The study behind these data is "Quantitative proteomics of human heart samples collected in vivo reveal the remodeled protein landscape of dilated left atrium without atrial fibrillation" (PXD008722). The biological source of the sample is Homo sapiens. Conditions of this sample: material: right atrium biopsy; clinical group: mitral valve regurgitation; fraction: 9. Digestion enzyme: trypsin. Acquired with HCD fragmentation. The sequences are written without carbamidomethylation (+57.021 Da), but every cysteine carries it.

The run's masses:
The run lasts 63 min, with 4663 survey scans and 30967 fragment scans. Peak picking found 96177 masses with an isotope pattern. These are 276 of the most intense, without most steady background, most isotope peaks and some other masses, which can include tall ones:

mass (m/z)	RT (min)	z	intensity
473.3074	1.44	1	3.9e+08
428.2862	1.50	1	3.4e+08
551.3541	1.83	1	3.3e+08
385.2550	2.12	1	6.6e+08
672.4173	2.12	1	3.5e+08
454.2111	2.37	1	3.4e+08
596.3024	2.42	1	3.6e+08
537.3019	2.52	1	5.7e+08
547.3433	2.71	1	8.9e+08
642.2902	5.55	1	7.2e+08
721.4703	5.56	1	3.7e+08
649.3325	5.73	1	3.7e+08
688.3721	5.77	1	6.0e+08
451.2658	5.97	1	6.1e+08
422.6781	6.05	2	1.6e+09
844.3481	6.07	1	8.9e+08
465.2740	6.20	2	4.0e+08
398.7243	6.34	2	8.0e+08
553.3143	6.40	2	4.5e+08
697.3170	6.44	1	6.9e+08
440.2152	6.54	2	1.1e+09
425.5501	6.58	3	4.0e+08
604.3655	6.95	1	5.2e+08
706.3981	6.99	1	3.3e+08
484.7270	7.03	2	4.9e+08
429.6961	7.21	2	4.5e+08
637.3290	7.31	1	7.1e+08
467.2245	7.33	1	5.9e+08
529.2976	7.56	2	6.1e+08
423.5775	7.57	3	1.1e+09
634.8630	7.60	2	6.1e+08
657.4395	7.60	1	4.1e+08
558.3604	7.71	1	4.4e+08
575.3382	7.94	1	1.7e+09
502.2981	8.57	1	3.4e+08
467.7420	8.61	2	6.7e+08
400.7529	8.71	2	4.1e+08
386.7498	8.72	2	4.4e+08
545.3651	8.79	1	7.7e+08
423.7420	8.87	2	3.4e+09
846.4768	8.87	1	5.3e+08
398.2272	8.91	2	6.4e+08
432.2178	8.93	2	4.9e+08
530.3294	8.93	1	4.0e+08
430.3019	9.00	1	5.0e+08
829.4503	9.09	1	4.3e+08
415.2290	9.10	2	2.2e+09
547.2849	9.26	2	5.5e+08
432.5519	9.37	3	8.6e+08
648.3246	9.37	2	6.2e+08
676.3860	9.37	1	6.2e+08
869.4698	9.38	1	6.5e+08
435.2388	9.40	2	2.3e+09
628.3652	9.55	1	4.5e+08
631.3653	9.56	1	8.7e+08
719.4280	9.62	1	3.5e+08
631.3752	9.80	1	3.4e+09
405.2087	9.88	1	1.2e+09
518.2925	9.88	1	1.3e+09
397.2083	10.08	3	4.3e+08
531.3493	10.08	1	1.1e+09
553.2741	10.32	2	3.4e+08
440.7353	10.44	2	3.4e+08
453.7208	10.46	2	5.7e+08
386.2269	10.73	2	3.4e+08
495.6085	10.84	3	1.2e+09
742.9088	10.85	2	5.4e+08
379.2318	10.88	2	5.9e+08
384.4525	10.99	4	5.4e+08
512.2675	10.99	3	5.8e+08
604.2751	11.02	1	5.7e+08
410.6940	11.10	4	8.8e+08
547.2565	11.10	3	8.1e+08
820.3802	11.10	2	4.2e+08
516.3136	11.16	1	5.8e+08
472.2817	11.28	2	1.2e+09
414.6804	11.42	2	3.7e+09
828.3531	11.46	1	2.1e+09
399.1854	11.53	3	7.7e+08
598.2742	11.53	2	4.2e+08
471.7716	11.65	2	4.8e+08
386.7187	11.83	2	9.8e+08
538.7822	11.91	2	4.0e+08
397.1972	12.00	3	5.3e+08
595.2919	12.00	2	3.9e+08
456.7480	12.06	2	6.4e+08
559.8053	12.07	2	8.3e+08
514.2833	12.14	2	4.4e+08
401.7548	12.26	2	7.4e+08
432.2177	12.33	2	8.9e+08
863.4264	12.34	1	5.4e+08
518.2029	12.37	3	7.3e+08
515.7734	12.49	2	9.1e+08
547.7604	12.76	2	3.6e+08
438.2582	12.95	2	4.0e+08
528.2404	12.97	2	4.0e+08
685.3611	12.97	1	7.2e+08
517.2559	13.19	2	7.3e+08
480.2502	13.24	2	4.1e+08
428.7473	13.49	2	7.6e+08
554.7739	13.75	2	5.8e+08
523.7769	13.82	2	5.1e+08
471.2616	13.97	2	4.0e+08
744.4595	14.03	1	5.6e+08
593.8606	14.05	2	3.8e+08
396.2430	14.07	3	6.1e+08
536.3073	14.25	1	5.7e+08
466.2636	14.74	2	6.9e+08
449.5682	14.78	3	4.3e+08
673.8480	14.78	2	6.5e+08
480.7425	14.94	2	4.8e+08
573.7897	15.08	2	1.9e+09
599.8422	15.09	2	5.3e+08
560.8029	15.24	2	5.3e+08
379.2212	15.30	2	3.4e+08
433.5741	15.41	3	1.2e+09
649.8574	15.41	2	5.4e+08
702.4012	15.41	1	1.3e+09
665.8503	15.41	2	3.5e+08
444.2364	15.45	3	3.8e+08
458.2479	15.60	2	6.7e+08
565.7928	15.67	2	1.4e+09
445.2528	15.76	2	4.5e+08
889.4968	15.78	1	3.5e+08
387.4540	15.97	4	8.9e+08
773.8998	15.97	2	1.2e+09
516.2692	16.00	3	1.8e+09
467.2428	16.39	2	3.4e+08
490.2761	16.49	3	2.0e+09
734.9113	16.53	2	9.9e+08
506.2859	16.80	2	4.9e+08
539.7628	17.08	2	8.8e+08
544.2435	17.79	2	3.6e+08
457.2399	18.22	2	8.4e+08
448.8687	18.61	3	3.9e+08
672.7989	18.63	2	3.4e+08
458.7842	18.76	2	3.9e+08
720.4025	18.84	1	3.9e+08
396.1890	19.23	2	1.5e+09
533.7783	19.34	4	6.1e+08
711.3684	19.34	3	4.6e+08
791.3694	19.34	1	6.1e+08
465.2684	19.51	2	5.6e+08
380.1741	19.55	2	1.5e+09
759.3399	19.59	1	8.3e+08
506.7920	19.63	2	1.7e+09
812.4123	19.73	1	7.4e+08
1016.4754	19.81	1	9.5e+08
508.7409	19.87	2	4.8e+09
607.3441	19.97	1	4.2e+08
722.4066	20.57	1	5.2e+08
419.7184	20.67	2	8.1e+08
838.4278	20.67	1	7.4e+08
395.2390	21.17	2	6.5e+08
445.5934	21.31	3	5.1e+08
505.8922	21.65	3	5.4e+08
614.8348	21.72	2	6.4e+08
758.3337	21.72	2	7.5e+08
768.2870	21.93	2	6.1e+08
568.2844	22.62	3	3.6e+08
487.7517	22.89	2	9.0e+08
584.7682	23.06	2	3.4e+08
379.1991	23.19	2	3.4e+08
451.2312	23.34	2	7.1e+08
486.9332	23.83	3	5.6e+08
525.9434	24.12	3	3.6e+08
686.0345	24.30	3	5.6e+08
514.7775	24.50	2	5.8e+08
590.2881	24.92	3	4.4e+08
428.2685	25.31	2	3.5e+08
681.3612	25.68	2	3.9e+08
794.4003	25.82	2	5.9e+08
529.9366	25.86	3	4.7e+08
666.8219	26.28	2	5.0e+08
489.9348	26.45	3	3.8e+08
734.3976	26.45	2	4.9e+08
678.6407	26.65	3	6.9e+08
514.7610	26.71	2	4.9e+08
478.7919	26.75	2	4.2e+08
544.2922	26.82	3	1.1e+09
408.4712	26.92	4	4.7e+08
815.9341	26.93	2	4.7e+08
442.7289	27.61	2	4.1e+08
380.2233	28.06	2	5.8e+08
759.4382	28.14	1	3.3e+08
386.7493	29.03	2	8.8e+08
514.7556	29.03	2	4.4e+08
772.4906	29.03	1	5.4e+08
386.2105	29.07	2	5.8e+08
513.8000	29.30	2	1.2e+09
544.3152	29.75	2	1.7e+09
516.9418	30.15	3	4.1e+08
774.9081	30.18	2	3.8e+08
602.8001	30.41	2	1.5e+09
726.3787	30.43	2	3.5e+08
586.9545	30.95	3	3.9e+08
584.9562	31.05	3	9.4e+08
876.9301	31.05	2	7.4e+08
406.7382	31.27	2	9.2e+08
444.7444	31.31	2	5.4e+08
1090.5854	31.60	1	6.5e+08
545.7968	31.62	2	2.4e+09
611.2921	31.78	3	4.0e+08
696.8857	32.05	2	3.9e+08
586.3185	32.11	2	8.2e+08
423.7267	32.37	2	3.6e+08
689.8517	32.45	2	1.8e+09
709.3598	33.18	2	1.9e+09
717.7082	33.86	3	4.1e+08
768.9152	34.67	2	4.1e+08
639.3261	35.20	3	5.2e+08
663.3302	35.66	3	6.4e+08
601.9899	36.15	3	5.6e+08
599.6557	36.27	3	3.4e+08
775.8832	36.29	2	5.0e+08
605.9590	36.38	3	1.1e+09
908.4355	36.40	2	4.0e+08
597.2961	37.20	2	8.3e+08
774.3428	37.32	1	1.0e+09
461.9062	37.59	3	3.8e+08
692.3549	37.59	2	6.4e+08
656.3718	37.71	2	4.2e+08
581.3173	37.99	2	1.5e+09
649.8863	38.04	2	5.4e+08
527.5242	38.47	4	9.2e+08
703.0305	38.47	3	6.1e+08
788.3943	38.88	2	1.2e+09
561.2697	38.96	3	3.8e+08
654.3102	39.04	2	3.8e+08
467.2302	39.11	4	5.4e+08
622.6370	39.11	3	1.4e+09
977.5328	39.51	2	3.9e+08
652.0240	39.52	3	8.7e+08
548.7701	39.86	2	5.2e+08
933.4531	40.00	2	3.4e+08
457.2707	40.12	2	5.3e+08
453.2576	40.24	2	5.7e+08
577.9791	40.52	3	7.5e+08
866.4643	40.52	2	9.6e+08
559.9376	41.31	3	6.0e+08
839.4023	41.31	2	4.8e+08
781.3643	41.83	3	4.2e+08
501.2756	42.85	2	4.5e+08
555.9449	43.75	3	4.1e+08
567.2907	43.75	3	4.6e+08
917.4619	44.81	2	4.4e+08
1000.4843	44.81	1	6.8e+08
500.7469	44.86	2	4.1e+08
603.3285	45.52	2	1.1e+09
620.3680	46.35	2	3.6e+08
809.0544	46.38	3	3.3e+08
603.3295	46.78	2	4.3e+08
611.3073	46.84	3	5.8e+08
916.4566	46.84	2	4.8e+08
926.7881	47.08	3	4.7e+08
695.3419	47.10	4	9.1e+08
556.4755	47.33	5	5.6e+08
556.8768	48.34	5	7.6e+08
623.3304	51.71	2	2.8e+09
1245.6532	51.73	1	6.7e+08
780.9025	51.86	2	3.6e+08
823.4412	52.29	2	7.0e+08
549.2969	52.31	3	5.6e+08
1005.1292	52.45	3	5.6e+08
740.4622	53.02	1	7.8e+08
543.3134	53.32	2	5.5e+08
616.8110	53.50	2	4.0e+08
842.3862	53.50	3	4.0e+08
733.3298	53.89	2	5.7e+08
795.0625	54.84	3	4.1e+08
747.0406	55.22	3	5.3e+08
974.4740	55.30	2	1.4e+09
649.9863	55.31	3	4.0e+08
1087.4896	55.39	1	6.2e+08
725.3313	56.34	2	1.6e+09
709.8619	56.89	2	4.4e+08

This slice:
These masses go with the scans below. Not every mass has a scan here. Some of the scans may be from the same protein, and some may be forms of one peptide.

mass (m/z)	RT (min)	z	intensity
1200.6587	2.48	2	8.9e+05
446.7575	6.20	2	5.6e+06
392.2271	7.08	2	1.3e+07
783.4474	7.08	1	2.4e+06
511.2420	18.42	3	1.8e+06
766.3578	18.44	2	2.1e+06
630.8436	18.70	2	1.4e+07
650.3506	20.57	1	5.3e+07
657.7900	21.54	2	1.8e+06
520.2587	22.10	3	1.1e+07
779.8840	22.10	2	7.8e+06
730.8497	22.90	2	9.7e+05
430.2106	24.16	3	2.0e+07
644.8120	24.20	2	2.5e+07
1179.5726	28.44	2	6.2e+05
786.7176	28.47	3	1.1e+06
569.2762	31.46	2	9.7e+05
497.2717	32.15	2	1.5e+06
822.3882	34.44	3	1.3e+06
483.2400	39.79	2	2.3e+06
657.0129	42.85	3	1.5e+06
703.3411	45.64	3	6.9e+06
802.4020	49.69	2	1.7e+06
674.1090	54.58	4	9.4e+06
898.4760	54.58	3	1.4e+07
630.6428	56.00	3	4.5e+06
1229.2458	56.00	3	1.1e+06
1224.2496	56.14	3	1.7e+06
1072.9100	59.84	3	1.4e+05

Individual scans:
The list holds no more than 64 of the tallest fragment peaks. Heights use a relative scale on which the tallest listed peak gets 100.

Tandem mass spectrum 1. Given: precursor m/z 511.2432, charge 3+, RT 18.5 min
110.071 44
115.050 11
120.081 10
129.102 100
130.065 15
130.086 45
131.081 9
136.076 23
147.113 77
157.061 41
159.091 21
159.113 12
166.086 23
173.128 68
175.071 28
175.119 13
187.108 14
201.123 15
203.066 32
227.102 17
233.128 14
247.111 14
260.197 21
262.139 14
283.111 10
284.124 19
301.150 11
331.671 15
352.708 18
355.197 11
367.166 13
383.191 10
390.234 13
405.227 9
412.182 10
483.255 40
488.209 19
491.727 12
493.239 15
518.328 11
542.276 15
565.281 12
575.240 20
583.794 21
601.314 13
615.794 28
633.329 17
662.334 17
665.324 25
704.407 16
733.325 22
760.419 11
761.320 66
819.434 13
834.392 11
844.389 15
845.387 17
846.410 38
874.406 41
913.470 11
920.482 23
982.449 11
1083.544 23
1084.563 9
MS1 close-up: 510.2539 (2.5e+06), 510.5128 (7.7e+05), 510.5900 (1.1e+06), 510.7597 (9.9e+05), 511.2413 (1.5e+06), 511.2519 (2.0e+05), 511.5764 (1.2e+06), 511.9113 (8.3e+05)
Top hit: SDVM(ox)YTDWKKDK (99%)
Explained peaks: y1-H2O at 129.102, y1-NH3 at 130.086, immonium Y at 136.076, y1 at 147.113, immonium W at 159.091, a2 at 175.071, y3-NH3(2+) at 187.108, b2 at 203.066, y2 at 262.139, b3-H2O at 284.124, y5(2+) at 352.708, y3 at 390.234, y4 at 518.328, y8(2+) at 542.276, y9-CH4SO(2+) at 583.794, y9(2+) at 615.794, y10-CH4SO(2+) at 633.329, y10(2+) at 665.324, y5 at 704.407, y6 at 819.434, y7 at 920.482, y8 at 1083.544

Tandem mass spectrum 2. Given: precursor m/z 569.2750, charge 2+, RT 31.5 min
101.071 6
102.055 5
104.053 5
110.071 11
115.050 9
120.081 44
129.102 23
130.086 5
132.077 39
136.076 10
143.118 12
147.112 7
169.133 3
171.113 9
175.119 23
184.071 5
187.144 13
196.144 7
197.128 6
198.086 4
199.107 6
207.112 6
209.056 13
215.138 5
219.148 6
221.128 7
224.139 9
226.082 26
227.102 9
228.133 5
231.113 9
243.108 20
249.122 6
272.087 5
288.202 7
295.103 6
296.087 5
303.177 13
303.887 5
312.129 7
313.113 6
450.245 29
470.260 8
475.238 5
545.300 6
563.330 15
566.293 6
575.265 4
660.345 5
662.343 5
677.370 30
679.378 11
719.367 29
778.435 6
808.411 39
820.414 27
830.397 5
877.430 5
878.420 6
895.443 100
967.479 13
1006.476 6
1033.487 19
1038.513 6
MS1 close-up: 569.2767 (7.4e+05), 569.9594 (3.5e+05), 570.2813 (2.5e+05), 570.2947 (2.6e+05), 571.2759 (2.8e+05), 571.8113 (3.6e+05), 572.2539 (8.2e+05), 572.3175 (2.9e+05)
Top hit: NQSMNLFQR (99%)
Explained peaks: immonium Q at 101.071, immonium M at 104.053, immonium F at 120.081, y1 at 175.119, b2-NH3 at 226.082, internal NL at 228.133, b2 at 243.108, y2 at 303.177, b3-H2O at 312.129, b3-NH3 at 313.113, y3 at 450.245, y4 at 563.330, y5-NH3 at 660.345, y5 at 677.370, y6 at 808.411, y7-H2O at 877.430, y7-NH3 at 878.420, y7 at 895.443, y8-NH3 at 1006.476

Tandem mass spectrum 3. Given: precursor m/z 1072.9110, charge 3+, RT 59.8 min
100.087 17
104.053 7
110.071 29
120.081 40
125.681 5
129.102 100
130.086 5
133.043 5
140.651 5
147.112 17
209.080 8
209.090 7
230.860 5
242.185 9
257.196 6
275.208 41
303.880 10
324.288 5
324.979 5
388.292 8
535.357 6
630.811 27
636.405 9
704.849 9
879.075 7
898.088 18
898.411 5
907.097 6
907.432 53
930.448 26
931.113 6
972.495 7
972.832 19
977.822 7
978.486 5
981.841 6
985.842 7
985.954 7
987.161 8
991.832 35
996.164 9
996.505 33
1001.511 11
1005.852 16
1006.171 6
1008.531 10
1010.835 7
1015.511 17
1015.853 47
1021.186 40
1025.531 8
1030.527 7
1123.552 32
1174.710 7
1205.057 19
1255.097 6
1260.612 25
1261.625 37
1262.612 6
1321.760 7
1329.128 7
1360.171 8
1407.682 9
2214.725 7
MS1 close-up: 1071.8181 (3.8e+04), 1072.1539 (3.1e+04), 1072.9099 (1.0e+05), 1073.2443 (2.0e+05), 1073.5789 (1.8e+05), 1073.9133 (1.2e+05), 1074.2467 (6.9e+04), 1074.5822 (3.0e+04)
Top hit: no peptide assigned

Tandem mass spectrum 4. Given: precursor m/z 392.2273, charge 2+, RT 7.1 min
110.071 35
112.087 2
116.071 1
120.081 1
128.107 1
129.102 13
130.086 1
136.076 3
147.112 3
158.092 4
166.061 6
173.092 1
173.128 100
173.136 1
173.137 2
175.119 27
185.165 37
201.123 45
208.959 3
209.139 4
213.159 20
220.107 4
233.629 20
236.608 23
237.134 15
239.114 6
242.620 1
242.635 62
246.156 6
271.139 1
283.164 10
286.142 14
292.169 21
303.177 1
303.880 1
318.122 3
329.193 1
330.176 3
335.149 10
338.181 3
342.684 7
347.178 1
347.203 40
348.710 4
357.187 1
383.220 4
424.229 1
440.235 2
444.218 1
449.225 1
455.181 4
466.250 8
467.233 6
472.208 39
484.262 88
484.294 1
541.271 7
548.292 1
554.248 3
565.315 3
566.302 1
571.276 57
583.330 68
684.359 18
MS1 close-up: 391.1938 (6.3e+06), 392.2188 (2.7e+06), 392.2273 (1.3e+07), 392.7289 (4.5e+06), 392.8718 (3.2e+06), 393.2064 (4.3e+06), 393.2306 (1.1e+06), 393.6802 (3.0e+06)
Top hit: SLVHTAR (99%)
Explained peaks: immonium H at 110.071, immonium R-NH3 at 112.087, y1-NH3 at 158.092, internal TA at 173.092, a2 at 173.128, y1 at 175.119, internal LV-CO at 185.165, b2 at 201.123, internal VH-CO at 209.139, internal LV at 213.159, y4-H2O(2+) at 233.629, internal VH at 237.134, internal HT at 239.114, y4(2+) at 242.635, y2 at 246.156, y5-H2O(2+) at 283.164, y5(2+) at 292.169, y3-H2O at 329.193, y3-NH3 at 330.176, internal VHT at 338.181, y3 at 347.203, y6(2+) at 348.710, prec-H2O(2+) at 383.220, y4-H2O at 466.250, y4-NH3 at 467.233, y4 at 484.262, y5-H2O at 565.315, y5-NH3 at 566.302, y5 at 583.330

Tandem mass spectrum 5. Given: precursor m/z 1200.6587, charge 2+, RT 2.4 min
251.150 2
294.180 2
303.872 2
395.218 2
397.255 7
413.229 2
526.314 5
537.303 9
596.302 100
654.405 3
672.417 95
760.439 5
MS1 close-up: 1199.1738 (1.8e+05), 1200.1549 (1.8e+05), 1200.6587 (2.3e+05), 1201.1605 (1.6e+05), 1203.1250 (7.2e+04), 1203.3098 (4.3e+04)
Top hit: none found

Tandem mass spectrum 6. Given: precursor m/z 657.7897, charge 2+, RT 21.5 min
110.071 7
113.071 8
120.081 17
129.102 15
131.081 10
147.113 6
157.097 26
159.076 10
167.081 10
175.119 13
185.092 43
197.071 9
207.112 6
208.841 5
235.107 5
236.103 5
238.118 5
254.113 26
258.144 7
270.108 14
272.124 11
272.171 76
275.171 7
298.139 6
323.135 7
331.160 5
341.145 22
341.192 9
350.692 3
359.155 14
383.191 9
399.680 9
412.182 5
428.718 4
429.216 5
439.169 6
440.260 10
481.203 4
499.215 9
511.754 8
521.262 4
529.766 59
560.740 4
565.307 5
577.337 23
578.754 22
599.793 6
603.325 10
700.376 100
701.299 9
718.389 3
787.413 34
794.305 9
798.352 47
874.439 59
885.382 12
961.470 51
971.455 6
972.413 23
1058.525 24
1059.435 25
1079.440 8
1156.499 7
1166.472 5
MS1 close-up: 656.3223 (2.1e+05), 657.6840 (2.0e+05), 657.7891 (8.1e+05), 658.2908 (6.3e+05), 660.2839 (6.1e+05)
Top hit: GTPSSSPYVS(ph)PR (99%)
Explained peaks: a2 at 131.081, internal PS-CO at 157.097, b2 at 159.076, internal PS-H2O at 167.081, y1 at 175.119, internal PS at 185.092, b3-H2O at 238.118, internal PSS-H2O at 254.113, internal PSS at 272.124, y2 at 272.171, y3-H3PO4 at 341.192, y6-H3PO4(2+) at 350.692, internal PSSS at 359.155, y6(2+) at 399.680, b5-H2O at 412.182, y3 at 439.169, y4-H3PO4 at 440.260, b6-H2O at 499.215, y10-H3PO4(2+) at 529.766, y10(2+) at 578.754, y5-H3PO4 at 603.325, y6-H3PO4 at 700.376, y5 at 701.299, y7-H3PO4 at 787.413, y6 at 798.352, y8-H3PO4 at 874.439, y7 at 885.382, y9-H3PO4 at 961.470, y8 at 972.413, y10-H3PO4 at 1058.525, y10 at 1156.499

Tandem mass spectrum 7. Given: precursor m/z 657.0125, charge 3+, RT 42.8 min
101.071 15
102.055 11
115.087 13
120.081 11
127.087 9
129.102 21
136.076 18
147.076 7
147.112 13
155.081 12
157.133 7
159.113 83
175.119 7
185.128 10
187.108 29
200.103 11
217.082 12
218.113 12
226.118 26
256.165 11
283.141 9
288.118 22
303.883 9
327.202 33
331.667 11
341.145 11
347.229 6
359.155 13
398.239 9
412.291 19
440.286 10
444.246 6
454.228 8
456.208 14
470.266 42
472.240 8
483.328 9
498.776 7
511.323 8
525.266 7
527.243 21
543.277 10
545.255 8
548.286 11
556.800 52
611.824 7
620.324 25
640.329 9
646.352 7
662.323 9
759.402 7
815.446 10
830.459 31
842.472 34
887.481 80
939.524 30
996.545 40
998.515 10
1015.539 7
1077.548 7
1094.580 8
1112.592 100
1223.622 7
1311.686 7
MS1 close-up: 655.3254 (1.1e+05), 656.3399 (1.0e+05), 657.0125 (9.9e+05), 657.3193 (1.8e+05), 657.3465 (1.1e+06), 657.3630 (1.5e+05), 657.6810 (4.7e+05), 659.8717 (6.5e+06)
Top hit: SVSEAALAQPQGPLGTDSLK (99%)
Explained peaks: immonium Q at 101.071, immonium E at 102.055, internal GP-CO at 127.087, y1-H2O at 129.102, y1 at 147.112, internal GP at 155.081, internal AL-CO at 157.133, a2 at 159.113, internal AL at 185.128, b2 at 187.108, internal AQ at 200.103, internal SE at 217.082, internal QP at 226.118, internal AAL at 256.165, internal PQG at 283.141, internal SEA at 288.118, internal AALA at 327.202, y3 at 347.229, internal SEAA at 359.155, y9(2+) at 444.246, b5-H2O at 456.208, b6-H2O at 527.243, b6 at 545.255, y11-NH3(2+) at 548.286, y11(2+) at 556.800, y12-H2O(2+) at 611.824, y6 at 620.324, b7-H2O at 640.329, y8 at 830.459, y9 at 887.481, y10-NH3 at 998.515, y10 at 1015.539, y11-H2O at 1094.580, y11 at 1112.592, y12-NH3 at 1223.622, y13 at 1311.686
Probable second peptide in the scan: FGIGPPVETIQR, 2+, precursor 657.36. Ions: y1 at 175.119, y5 at 646.352, y7 at 842.472, y8 at 939.524, y9 at 996.545

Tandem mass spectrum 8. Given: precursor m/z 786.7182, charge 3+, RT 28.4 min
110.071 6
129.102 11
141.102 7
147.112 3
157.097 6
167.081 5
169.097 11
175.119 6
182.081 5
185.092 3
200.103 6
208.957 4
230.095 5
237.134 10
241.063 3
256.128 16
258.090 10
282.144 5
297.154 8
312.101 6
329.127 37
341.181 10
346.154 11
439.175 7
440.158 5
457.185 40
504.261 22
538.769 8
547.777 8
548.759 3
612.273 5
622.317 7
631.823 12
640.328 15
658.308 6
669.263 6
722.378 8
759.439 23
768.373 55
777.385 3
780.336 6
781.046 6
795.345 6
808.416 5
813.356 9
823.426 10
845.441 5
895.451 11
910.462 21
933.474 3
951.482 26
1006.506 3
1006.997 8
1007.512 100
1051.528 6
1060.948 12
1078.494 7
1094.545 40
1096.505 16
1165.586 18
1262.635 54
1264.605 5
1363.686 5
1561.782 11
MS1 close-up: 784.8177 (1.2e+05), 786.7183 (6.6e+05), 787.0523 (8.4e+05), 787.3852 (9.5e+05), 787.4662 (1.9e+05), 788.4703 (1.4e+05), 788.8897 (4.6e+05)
Top hit: CPAQPDKPTTPASPSTSRPSLY (99%)
Explained peaks: internal PA-CO at 141.102, internal SP-CO at 157.097, internal SP-H2O at 167.081, internal PA at 169.097, y1 at 182.081, internal SP at 185.092, internal AQ at 200.103, a2 at 230.095, internal PAS at 256.128, b2 at 258.090, internal PAQ at 297.154, b3 at 329.127, internal PDK at 341.181, b4-H2O at 439.175, b4-NH3 at 440.158, b4 at 457.185, y9(2+) at 504.261, y10-H2O(2+) at 538.769, y10(2+) at 547.777, b10(2+) at 548.759, y12(2+) at 631.823, internal PDKPTT at 640.328, b6 at 669.263, y6 at 722.378, b7-NH3 at 780.336, prec-NH3(3+) at 781.046, y7 at 823.426, y16(2+) at 845.441, y8 at 910.462, y18(2+) at 951.482, y19-H2O(2+) at 1006.506, y19-NH3(2+) at 1006.997, y9 at 1007.512, b10-H2O at 1078.494, y10 at 1094.545, b10 at 1096.505, y11 at 1165.586, y12 at 1262.635, b12 at 1264.605, y13 at 1363.686, y15 at 1561.782

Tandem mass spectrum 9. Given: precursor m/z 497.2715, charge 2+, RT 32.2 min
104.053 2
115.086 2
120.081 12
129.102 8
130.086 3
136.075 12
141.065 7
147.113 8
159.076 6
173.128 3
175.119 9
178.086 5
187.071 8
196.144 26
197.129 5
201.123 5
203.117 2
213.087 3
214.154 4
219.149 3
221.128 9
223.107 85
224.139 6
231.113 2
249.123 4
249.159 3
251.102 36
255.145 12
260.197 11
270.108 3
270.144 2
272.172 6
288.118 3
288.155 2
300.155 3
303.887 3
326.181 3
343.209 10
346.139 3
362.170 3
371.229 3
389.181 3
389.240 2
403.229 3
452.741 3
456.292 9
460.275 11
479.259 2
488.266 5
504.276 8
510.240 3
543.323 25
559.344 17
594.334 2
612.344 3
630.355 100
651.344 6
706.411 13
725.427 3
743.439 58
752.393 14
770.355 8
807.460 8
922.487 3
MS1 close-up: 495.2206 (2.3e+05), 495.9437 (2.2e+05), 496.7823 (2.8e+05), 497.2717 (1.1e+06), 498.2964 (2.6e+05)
Top hit: SYISSLAPR (99%)
Explained peaks: immonium Y at 136.075, internal IS-CO at 173.128, y1 at 175.119, internal IS at 201.123, a2 at 223.107, b2 at 251.102, y2-NH3 at 255.145, internal ISS-H2O at 270.144, y2 at 272.172, internal ISS at 288.155, y3-NH3 at 326.181, y3 at 343.209, y4 at 456.292, prec-H2O(2+) at 488.266, y5 at 543.323, y6-H2O at 612.344, y6 at 630.355, y7-H2O at 725.427, y7 at 743.439

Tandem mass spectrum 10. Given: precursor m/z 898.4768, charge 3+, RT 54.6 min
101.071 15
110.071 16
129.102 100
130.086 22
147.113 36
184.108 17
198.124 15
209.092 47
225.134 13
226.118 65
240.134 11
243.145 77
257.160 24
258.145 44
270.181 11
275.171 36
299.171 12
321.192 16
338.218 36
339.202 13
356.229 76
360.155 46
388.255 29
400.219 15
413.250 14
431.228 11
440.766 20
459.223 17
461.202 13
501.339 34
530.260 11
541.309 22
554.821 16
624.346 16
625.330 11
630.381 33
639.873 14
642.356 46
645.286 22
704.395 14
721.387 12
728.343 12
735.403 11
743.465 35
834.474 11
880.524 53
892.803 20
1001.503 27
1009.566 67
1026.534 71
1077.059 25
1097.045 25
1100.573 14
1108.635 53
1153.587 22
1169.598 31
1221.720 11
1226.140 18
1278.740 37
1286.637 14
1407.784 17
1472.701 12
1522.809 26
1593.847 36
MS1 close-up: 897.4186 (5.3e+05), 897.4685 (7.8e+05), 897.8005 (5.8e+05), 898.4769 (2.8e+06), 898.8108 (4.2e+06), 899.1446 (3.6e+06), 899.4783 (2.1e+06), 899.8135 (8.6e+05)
Top hit: NKLGQTPFDVADEGLVEHLELLQK (99%)
Explained peaks: immonium Q at 101.071, immonium H at 110.071, y1-H2O at 129.102, y1-NH3 at 130.086, y1 at 147.113, b4-H2O(2+) at 198.124, b2-H2O at 225.134, b2-NH3 at 226.118, b2 at 243.145, y2-H2O at 257.160, y2-NH3 at 258.145, internal GLV at 270.181, y2 at 275.171, internal LGQ at 299.171, b3-H2O at 338.218, b3-NH3 at 339.202, b3 at 356.229, internal PFD at 360.155, y3 at 388.255, internal LGQT at 400.219, b4 at 413.250, y7(2+) at 440.766, internal PFDV at 459.223, internal TPFD at 461.202, y4 at 501.339, internal PFDVA at 530.260, b5 at 541.309, y9(2+) at 554.821, b6-H2O at 624.346, b6-NH3 at 625.330, y5 at 630.381, y11(2+) at 639.873, b6 at 642.356, internal PFDVAD at 645.286, y12(2+) at 704.395, b14-NH3(2+) at 728.343, y6 at 743.465, y7 at 880.524, prec-NH3(3+) at 892.803, b9 at 1001.503, y8 at 1009.566, y18(2+) at 1026.534, y19(2+) at 1077.059, b20(2+) at 1097.045, b10 at 1100.573, y9 at 1108.635, b21(2+) at 1153.587, y21(2+) at 1169.598, y10 at 1221.720, y22(2+) at 1226.140, y11 at 1278.740, b12 at 1286.637, y12 at 1407.784, b14 at 1472.701, y13 at 1522.809, y14 at 1593.847

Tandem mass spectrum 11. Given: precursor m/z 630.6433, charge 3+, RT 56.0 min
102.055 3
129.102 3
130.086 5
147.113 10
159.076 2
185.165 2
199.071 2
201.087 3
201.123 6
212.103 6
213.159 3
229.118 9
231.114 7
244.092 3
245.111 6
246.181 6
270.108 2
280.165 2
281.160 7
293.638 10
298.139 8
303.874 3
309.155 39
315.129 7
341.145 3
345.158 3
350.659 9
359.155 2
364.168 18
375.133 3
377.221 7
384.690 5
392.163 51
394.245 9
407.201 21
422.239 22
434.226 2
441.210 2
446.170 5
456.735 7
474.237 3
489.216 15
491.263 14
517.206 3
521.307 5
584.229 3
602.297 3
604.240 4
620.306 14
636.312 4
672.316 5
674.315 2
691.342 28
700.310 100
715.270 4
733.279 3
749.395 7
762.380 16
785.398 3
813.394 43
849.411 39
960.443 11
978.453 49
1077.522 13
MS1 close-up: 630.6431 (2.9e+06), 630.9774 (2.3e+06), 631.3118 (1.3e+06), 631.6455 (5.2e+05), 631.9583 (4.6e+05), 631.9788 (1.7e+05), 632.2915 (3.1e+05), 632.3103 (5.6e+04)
Top hit: no peptide assigned

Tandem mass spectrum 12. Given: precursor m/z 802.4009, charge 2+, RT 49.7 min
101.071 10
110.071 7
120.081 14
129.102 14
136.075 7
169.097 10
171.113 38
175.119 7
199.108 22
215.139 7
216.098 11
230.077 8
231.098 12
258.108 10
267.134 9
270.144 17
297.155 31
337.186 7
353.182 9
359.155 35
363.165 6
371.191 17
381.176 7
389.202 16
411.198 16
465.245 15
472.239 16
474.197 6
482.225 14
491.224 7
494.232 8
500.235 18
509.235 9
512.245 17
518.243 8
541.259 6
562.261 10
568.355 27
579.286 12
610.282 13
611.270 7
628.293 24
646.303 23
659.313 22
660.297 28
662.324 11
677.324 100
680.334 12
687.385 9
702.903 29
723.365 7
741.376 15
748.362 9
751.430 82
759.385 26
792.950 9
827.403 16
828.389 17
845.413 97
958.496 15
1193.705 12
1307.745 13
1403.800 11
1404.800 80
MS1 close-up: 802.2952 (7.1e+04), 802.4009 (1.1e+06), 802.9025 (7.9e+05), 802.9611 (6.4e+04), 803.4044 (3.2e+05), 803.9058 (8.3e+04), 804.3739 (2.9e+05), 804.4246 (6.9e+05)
Top hit: SSITEQIPAPAQNTF (99%)
Explained peaks: immonium Q at 101.071, immonium F at 120.081, internal PA at 169.097, internal IT at 215.139, internal NT at 216.098, internal TE at 231.098, internal EQ at 258.108, y2 at 267.134, b3-H2O at 270.144, internal PAQ at 297.155, internal PAPA at 337.186, internal TEQ at 359.155, y3-H2O at 363.165, b4-H2O at 371.191, y3 at 381.176, b4 at 389.202, internal PAQN at 411.198, internal PAPAQ at 465.245, internal ITEQ at 472.239, y4-H2O at 491.224, b5-H2O at 500.235, y4 at 509.235, internal PAQNT at 512.245, b5 at 518.243, y5-H2O at 562.261, internal PAPAQN at 579.286, b6-H2O at 628.293, b6 at 646.303, y6-H2O at 659.313, y6-NH3 at 660.297, y6 at 677.324, b7-H2O at 741.376, y7 at 748.362, b7 at 759.385, y8-H2O at 827.403, y8-NH3 at 828.389, y8 at 845.413, y9 at 958.496

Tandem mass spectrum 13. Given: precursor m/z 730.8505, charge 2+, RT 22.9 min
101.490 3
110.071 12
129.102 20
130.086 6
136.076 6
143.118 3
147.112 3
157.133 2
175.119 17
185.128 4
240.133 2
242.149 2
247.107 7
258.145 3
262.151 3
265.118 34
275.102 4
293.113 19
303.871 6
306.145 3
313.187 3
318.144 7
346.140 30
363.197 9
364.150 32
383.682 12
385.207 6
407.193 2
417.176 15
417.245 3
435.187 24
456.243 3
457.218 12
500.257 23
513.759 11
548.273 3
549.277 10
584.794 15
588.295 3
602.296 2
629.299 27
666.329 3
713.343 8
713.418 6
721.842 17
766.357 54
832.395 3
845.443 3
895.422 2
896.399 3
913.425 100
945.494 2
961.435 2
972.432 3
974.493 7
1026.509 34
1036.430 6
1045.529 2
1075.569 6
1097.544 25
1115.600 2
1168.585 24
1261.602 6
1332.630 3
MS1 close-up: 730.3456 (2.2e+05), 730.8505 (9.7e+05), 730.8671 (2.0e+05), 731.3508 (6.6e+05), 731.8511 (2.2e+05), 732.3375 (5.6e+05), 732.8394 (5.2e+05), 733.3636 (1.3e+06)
Top hit: EYAAIFHEHTSR (99%)
Explained peaks: immonium H at 110.071, immonium Y at 136.076, internal AI-CO at 157.133, y1 at 175.119, internal AI at 185.128, y2 at 262.151, a2 at 265.118, b2-H2O at 275.102, b2 at 293.113, internal YAA at 306.145, b3-H2O at 346.140, y3 at 363.197, b3 at 364.150, y6(2+) at 383.682, a4 at 407.193, b4-H2O at 417.176, b4 at 435.187, y7(2+) at 457.218, y4 at 500.257, y8(2+) at 513.759, b5 at 548.273, y9(2+) at 549.277, y10(2+) at 584.794, y5 at 629.299, y11(2+) at 666.329, prec-H2O(2+) at 721.842, y6 at 766.357, b7 at 832.395, y7-H2O at 895.422, y7-NH3 at 896.399, y7 at 913.425, b8 at 961.435, y8 at 1026.509, y9 at 1097.544, y10 at 1168.585

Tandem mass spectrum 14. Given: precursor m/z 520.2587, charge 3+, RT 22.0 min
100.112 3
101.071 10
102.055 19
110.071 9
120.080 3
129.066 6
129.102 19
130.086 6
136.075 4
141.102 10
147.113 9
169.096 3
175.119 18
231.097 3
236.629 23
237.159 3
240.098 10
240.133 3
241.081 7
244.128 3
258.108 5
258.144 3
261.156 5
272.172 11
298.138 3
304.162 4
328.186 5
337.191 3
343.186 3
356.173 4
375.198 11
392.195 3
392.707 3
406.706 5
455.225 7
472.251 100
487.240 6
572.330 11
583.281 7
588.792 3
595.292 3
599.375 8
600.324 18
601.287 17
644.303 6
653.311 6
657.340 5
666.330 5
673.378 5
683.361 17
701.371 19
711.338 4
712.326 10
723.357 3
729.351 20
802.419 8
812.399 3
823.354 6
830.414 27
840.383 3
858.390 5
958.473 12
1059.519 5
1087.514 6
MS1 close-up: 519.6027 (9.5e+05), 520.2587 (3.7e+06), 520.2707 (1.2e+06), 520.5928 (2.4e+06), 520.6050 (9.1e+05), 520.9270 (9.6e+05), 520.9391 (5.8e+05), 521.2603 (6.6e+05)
Top hit: WRGSLTEQEPAER (95%)
Explained peaks: immonium Q at 101.071, immonium E at 102.055, internal PA-CO at 141.102, internal PA at 169.096, y1 at 175.119, internal TE at 231.097, y4(2+) at 236.629, internal EQ-H2O at 240.098, internal GSL-H2O at 240.133, internal EQ at 258.108, internal GSL at 258.144, internal EPA at 298.138, y2 at 304.162, b2 at 343.186, y6-H2O(2+) at 356.173, y3 at 375.198, b7-H2O(2+) at 406.706, y4-NH3 at 455.225, y4 at 472.251, b4 at 487.240, a5 at 572.330, y5-H2O at 583.281, b5 at 600.324, y5 at 601.287, a6 at 673.378, b6-H2O at 683.361, b6 at 701.371, y6-H2O at 711.338, y6-NH3 at 712.326, y6 at 729.351, a7 at 802.419, b7-H2O at 812.399, b7 at 830.414, y7-H2O at 840.383, y7 at 858.390, b8 at 958.473, a9 at 1059.519, b9 at 1087.514

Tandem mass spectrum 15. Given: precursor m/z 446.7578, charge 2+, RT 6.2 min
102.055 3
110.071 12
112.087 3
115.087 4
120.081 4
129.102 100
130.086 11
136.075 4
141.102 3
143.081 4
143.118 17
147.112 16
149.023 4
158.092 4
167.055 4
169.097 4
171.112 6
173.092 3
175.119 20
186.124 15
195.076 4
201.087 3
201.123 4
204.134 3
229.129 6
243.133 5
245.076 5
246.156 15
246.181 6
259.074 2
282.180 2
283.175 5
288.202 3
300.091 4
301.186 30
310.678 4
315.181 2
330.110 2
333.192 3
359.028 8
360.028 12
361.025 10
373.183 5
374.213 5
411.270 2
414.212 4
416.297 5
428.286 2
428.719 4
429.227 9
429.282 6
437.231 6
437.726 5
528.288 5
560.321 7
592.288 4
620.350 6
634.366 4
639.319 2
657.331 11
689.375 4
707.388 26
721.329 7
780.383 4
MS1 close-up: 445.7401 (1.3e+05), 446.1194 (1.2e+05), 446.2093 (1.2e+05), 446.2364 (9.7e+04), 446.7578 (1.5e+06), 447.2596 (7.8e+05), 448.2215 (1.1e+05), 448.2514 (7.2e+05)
Top hit: GKFMKPGK (99%)
Explained peaks: immonium F at 120.081, y1-H2O at 129.102, y1-NH3 at 130.086, y1 at 147.112, b2-NH3 at 169.097, b2 at 186.124, y2 at 204.134, y3-H2O at 283.175, y3 at 301.186, b3-H2O at 315.181, b3 at 333.192, y4-H2O at 411.270, y4 at 429.282, y5 at 560.321, b6 at 689.375, y6 at 707.388

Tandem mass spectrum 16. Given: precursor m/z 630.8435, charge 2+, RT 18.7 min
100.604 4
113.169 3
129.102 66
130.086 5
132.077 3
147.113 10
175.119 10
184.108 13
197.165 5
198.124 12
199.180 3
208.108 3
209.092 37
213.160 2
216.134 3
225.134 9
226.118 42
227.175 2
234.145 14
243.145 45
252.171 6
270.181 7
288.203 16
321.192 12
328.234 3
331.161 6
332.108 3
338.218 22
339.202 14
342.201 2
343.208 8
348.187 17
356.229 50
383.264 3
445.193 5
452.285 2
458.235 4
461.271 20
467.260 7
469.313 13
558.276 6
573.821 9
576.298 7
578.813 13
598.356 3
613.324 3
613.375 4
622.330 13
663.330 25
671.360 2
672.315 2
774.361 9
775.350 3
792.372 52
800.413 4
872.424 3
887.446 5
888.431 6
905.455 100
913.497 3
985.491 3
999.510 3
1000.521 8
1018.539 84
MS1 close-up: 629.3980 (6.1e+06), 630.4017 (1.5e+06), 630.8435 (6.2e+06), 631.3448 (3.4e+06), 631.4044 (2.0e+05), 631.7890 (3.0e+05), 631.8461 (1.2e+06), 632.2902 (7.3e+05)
Top hit: NKLIESDLNSK (99%)
Explained peaks: y1-H2O at 129.102, y1-NH3 at 130.086, y1 at 147.113, internal LI-CO at 199.180, y2-H2O at 216.134, b2-H2O at 225.134, b2-NH3 at 226.118, internal LI at 227.175, y2 at 234.145, b2 at 243.145, a3 at 328.234, y3-NH3 at 331.161, internal ESD at 332.108, b3-H2O at 338.218, b3-NH3 at 339.202, y3 at 348.187, b3 at 356.229, internal IESD at 445.193, b4-NH3 at 452.285, y4 at 461.271, b4 at 469.313, y10(2+) at 573.821, y5 at 576.298, b5 at 598.356, prec-NH3(2+) at 622.330, y6 at 663.330, y7-H2O at 774.361, y7-NH3 at 775.350, y7 at 792.372, b7 at 800.413, y8-H2O at 887.446, y8-NH3 at 888.431, y8 at 905.455, b8 at 913.497, y9-H2O at 1000.521, y9 at 1018.539

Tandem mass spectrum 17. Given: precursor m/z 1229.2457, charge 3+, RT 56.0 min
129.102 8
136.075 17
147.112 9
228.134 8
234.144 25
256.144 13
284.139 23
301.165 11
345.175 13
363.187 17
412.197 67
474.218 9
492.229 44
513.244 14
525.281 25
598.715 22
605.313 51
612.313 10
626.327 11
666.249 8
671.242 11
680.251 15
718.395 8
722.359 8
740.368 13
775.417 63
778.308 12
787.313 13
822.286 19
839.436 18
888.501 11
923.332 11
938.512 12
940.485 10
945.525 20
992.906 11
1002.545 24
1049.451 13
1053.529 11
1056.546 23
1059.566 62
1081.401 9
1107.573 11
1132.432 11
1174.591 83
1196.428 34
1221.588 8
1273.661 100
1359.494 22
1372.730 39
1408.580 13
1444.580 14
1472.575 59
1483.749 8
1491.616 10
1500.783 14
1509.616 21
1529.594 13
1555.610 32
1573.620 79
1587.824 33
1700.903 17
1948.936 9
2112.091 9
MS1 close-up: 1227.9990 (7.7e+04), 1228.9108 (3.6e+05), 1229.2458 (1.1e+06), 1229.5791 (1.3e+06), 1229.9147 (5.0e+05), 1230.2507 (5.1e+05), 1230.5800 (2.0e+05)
Top hit: CRM(ox)NEDTGTDYITPWQLSQVVDGGGIGIIEESK via the M+1 peak (99%)
Explained peaks: y1-H2O at 129.102, immonium Y at 136.075, y1 at 147.112, internal QV at 228.134, y2 at 234.144, internal PW-CO at 256.144, internal PW at 284.139, y3-H2O at 345.175, y3 at 363.187, internal PWQ at 412.197, y4-H2O at 474.218, y4 at 492.229, internal TPWQ at 513.244, internal PWQL at 525.281, b10(2+) at 598.715, y5 at 605.313, internal PWQLS at 612.313, b11-H2O(2+) at 671.242, b11(2+) at 680.251, y6 at 718.395, internal PWQLSQ at 740.368, y7 at 775.417, b13-H2O(2+) at 778.308, b13(2+) at 787.313, b6 at 822.286, y8 at 888.501, b7 at 923.332, y9 at 945.525, b16(2+) at 992.906, y10 at 1002.545, b17(2+) at 1049.451, y20(2+) at 1056.546, y11 at 1059.566, b9 at 1081.401, b10-CH4SO at 1132.432, y12 at 1174.591, b10 at 1196.428, y13 at 1273.661, b11 at 1359.494, y14 at 1372.730, b12-CH4SO at 1408.580, a12 at 1444.580, b12 at 1472.575, y15-NH3 at 1483.749, y15 at 1500.783, b13-CH4SO at 1509.616, b13-H2O at 1555.610, b13 at 1573.620, y16 at 1587.824, y17 at 1700.903, y20 at 2112.091

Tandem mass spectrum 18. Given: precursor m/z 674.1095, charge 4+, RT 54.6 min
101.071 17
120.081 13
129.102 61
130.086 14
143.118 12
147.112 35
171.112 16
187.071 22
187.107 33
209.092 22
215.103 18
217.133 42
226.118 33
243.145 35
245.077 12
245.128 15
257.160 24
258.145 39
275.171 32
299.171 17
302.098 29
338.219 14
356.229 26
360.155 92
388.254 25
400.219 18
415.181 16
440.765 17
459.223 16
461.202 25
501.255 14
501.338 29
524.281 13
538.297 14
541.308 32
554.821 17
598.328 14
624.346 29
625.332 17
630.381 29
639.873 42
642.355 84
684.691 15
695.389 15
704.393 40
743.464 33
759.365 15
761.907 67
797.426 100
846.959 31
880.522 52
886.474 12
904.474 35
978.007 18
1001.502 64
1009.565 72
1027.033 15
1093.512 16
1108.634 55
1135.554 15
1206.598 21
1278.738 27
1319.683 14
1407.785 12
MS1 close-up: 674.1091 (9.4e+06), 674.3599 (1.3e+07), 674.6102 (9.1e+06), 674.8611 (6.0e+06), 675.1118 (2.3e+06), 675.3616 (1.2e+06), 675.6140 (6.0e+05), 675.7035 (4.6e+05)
Same neutral mass as scan 10, at another charge and at about the same time. The peaks in common include scan 10's y7(2+), y8, y9, y9(2+), y11, y11(2+), y12 and y12(2+).
Top hit: NKLGQTPFDVADEGLVEHLELLQK (99%)
Explained peaks: immonium Q at 101.071, immonium F at 120.081, y1-H2O at 129.102, y1-NH3 at 130.086, internal LG-CO at 143.118, y1 at 147.112, internal LG at 171.112, internal AD at 187.071, internal DV-CO at 187.107, internal DV at 215.103, internal PF-CO at 217.133, b2-NH3 at 226.118, b2 at 243.145, internal DE at 245.077, internal PF at 245.128, y2-H2O at 257.160, y2-NH3 at 258.145, y2 at 275.171, internal LGQ at 299.171, internal DEG at 302.098, b3-H2O at 338.219, b3 at 356.229, internal PFD at 360.155, y3 at 388.254, internal LGQT at 400.219, internal VADE at 415.181, y7(2+) at 440.765, internal PFDV at 459.223, internal TPFD at 461.202, b9(2+) at 501.255, y4 at 501.338, b5-NH3 at 524.281, b5 at 541.308, y9(2+) at 554.821, b6-H2O at 624.346, b6-NH3 at 625.332, y5 at 630.381, y11(2+) at 639.873, b6 at 642.355, y18(3+) at 684.691, y12-H2O(2+) at 695.389, y12(2+) at 704.393, y6 at 743.464, y13(2+) at 761.907, y14(2+) at 797.426, y15(2+) at 846.959, y7 at 880.522, b8 at 886.474, y16(2+) at 904.474, y17(2+) at 978.007, b9 at 1001.502, y8 at 1009.565, y9 at 1108.634, y11 at 1278.738, y12 at 1407.785

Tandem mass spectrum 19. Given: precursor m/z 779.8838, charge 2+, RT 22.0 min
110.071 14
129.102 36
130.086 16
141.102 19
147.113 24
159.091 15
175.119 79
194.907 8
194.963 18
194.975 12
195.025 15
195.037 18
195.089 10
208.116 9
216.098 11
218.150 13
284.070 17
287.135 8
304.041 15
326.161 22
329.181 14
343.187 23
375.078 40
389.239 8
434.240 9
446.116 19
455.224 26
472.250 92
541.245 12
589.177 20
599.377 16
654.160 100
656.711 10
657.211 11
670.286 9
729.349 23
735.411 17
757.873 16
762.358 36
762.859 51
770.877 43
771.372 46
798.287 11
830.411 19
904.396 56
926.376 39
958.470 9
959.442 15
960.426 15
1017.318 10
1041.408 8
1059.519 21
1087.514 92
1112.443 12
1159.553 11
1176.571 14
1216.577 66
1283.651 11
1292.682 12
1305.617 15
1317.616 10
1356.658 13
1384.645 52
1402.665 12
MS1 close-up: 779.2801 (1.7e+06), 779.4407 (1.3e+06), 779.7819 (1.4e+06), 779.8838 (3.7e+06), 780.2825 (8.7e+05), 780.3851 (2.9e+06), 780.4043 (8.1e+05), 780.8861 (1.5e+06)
The same neutral mass as scan 14, at another charge and at about the same time. The peaks in common include scan 14's b2, b7, b8, b9, y1, y4 and y6.
Top hit: WRGSLTEQEPAER (99%)
Explained peaks: immonium W at 159.091, y1 at 175.119, y2-NH3 at 287.135, b2-NH3 at 326.161, b2 at 343.187, y4-NH3 at 455.224, y4 at 472.250, y6 at 729.349, prec-H2O(2+) at 770.877, prec-NH3(2+) at 771.372, b7 at 830.411, b8 at 958.470, y8 at 959.442, a9 at 1059.519, b9 at 1087.514, y10 at 1159.553, y11 at 1216.577, a12 at 1356.658, b12 at 1384.645

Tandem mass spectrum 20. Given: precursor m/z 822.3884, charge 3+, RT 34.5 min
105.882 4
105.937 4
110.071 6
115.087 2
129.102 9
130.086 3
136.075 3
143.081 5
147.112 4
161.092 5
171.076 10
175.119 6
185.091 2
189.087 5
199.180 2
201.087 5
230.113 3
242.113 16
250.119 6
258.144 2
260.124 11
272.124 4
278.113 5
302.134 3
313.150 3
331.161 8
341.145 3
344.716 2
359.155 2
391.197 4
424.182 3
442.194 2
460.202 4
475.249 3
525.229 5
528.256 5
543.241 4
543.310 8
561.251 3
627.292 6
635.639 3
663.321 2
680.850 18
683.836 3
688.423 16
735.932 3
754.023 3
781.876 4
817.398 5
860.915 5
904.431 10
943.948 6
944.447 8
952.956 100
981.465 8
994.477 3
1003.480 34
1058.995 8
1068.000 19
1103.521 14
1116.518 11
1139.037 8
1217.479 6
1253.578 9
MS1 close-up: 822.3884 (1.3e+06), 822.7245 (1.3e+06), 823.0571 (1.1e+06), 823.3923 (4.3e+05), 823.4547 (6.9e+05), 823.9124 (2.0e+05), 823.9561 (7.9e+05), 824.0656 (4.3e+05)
Top hit: TSAAETPSSASDTGEAAQDLPFRR (99%)
Explained peaks: internal AA-CO at 115.087, internal AA at 143.081, a2 at 161.092, b2-H2O at 171.076, y1 at 175.119, internal PS at 185.091, b2 at 189.087, internal AE at 201.087, internal SAA at 230.113, b3-H2O at 242.113, b3 at 260.124, internal AAE at 272.124, internal AET at 302.134, b4-H2O at 313.150, b4 at 331.161, y5(2+) at 344.716, internal SAAE at 359.155, b5-H2O at 442.194, b5 at 460.202, b6-H2O at 543.241, b6 at 561.251, y12(2+) at 680.850, y5 at 688.423, y14(2+) at 781.876, y15(2+) at 817.398, y16(2+) at 860.915, y17(2+) at 904.431, y18-H2O(2+) at 943.948, y18-NH3(2+) at 944.447, y18(2+) at 952.956, y19-H2O(2+) at 994.477, y19(2+) at 1003.480, y20-H2O(2+) at 1058.995, y20(2+) at 1068.000, y21(2+) at 1103.521, y22(2+) at 1139.037

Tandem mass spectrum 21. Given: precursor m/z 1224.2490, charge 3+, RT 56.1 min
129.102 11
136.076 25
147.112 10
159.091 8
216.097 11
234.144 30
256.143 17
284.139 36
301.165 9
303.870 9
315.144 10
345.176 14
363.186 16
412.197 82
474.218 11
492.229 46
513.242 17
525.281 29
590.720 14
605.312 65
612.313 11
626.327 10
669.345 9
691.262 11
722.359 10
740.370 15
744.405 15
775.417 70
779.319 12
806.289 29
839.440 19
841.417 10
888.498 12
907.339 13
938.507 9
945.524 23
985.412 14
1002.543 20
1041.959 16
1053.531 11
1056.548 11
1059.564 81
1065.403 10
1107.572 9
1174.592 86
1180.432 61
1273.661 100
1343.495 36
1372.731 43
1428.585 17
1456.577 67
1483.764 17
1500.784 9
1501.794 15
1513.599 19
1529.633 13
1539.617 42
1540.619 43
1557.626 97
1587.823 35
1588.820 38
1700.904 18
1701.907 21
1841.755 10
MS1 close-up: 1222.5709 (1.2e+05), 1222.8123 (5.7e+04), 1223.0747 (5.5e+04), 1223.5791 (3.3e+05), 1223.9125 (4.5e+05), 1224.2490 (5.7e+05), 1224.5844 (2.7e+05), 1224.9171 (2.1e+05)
Top hit: CRMNEDTGTDYITPWQLSQVVDGGGIGIIEESK via the M+2 peak (98%)
Explained peaks: y1-H2O at 129.102, immonium Y at 136.076, y1 at 147.112, immonium W at 159.091, internal SQ at 216.097, y2 at 234.144, internal PW-CO at 256.143, internal PW at 284.139, internal WQ at 315.144, y3-H2O at 345.176, y3 at 363.186, internal PWQ at 412.197, y4-H2O at 474.218, y4 at 492.229, internal TPWQ at 513.242, internal PWQL at 525.281, b10(2+) at 590.720, y5 at 605.312, internal PWQLS at 612.313, b5 at 691.262, internal PWQLSQ at 740.370, y7 at 775.417, b13(2+) at 779.319, b6 at 806.289, y8 at 888.498, b7 at 907.339, y9 at 945.524, y10 at 1002.543, y20(2+) at 1056.548, y11 at 1059.564, b9 at 1065.403, y12 at 1174.592, b10 at 1180.432, y13 at 1273.661, b11 at 1343.495, y14 at 1372.731, a12 at 1428.585, b12 at 1456.577, y15-NH3 at 1483.764, y15 at 1500.784, y15+i at 1501.794, a13 at 1529.633, b13-H2O at 1539.617, b13-H2O+i at 1540.619, b13 at 1557.626, y16 at 1587.823, y16+i at 1588.820, y17 at 1700.904, y17+i at 1701.907

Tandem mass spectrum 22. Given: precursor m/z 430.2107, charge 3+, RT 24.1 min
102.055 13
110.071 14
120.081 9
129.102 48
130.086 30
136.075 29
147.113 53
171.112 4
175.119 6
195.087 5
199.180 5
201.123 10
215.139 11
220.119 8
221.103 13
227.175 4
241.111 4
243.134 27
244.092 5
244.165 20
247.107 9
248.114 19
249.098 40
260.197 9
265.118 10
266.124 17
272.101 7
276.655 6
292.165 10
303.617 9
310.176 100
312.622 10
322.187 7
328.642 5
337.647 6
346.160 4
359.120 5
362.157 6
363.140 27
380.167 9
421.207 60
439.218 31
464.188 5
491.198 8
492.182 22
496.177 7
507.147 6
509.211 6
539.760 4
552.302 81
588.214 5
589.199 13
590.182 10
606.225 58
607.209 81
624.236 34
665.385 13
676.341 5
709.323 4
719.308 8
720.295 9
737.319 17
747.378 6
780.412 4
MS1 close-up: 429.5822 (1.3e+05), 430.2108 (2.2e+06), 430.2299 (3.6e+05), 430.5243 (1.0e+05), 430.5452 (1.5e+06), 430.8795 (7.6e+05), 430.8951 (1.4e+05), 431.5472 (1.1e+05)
Top hit: QHNEDILEYK (99%)
Explained peaks: immonium E at 102.055, immonium H at 110.071, y1-H2O at 129.102, y1-NH3 at 130.086, immonium Y at 136.075, y1 at 147.113, internal IL-CO at 199.180, internal LE-CO at 215.139, internal IL at 227.175, internal LE at 243.134, internal NE at 244.092, b2-H2O at 248.114, b2-NH3 at 249.098, b2 at 266.124, y4(2+) at 276.655, y2-H2O at 292.165, b5-H2O(2+) at 303.617, y2 at 310.176, b5(2+) at 312.622, internal NED at 359.120, b3-H2O at 362.157, b3-NH3 at 363.140, b3 at 380.167, y3-H2O at 421.207, y3 at 439.218, b4-H2O at 491.198, b4-NH3 at 492.182, internal HNED at 496.177, b4 at 509.211, y4 at 552.302, b5-H2O at 606.225, b5-NH3 at 607.209, b5 at 624.236, y5 at 665.385, a6 at 709.323, b6-H2O at 719.308, b6-NH3 at 720.295, b6 at 737.319, y6 at 780.412

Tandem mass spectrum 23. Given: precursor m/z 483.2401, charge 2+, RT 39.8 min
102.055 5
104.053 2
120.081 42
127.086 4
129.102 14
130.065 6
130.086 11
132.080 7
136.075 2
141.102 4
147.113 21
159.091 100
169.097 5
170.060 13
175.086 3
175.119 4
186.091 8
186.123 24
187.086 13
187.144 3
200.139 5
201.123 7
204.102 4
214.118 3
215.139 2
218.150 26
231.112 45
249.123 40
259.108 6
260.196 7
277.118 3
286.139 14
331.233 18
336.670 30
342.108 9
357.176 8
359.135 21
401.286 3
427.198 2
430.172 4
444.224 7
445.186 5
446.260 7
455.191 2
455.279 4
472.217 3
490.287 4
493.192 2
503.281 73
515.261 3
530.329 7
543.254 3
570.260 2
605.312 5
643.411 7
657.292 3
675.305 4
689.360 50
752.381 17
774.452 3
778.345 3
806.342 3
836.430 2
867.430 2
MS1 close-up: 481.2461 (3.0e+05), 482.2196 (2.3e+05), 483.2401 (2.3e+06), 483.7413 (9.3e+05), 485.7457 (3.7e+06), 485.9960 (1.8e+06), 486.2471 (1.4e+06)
Top hit: EFWGDIAK (99%)
Explained peaks: a1 at 102.055, immonium F at 120.081, y1-H2O at 129.102, y1-NH3 at 130.086, y1 at 147.113, immonium W at 159.091, y2-H2O at 200.139, y2-NH3 at 201.123, y2 at 218.150, a2 at 249.123, b2-H2O at 259.108, b2 at 277.118, internal GDI at 286.139, y3 at 331.233, y6-NH3(2+) at 336.670, internal GDIA at 357.176, internal WGD at 359.135, b3-H2O at 445.186, y4 at 446.260, internal WGDI at 472.217, y5 at 503.281, y6 at 689.360, y7 at 836.430

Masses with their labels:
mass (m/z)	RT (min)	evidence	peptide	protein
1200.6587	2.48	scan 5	not assigned	-
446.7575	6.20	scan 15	GKFMKPGK	RPL27
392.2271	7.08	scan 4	SLVHTAR	LIPE
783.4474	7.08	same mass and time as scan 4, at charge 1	SLVHTAR	LIPE
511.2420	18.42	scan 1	SDVM(ox)YTDWKKDK	ORM2
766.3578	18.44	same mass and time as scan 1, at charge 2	SDVM(ox)YTDWKKDK	ORM2
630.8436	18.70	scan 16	NKLIESDLNSK	PPP1R12B
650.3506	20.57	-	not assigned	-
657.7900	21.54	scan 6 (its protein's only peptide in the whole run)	GTPSSSPYVS(ph)PR	LMOD2 (rests on one peptide)
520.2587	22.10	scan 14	WRGSLTEQEPAER	PPP1R12B
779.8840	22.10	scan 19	WRGSLTEQEPAER	PPP1R12B
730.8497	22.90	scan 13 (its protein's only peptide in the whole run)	EYAAIFHEHTSR	CTNNA3 (rests on one peptide)
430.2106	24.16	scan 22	QHNEDILEYK	NDUFC1
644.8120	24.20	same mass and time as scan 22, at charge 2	QHNEDILEYK	NDUFC1
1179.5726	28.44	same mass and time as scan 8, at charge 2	CPAQPDKPTTPASPSTSRPSLY	PPP1R12B
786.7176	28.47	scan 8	CPAQPDKPTTPASPSTSRPSLY	PPP1R12B
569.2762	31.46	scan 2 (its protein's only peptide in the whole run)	NQSMNLFQR	GOLGA1 (rests on one peptide)
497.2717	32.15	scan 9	SYISSLAPR	PPP1R12B
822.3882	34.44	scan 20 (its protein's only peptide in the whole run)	TSAAETPSSASDTGEAAQDLPFRR	PDZD2 (rests on one peptide)
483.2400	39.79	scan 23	EFWGDIAK	ACSS2
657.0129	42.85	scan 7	SVSEAALAQPQGPLGTDSLK	LIPE
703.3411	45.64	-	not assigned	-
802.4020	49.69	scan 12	SSITEQIPAPAQNTF	PPP1R12B
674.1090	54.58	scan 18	NKLGQTPFDVADEGLVEHLELLQK	PPP1R12B
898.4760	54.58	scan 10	NKLGQTPFDVADEGLVEHLELLQK	PPP1R12B
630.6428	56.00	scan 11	not assigned	-
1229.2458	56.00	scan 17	CRM(ox)NEDTGTDYITPWQLSQVVDGGGIGIIEESK via the M+1 peak	PTGR2
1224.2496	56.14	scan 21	CRMNEDTGTDYITPWQLSQVVDGGGIGIIEESK via the M+2 peak	PTGR2
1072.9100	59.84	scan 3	not assigned	-

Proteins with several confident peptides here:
- Scans 4 and 7: 2 peptides of Hormone-sensitive lipase (LIPE, Q05469). These scans cover residues 375-381 and 853-872 of its 1076 residues.
- Scans 8, 9, 10, 12, 14, 16, 18 and 19: 6 peptides of Protein phosphatase 1 regulatory subunit 12B (PPP1R12B, O60237). These scans cover residues 26-38, 280-303, 316-326, 397-411, 492-500 and 723-744 of its 982 residues.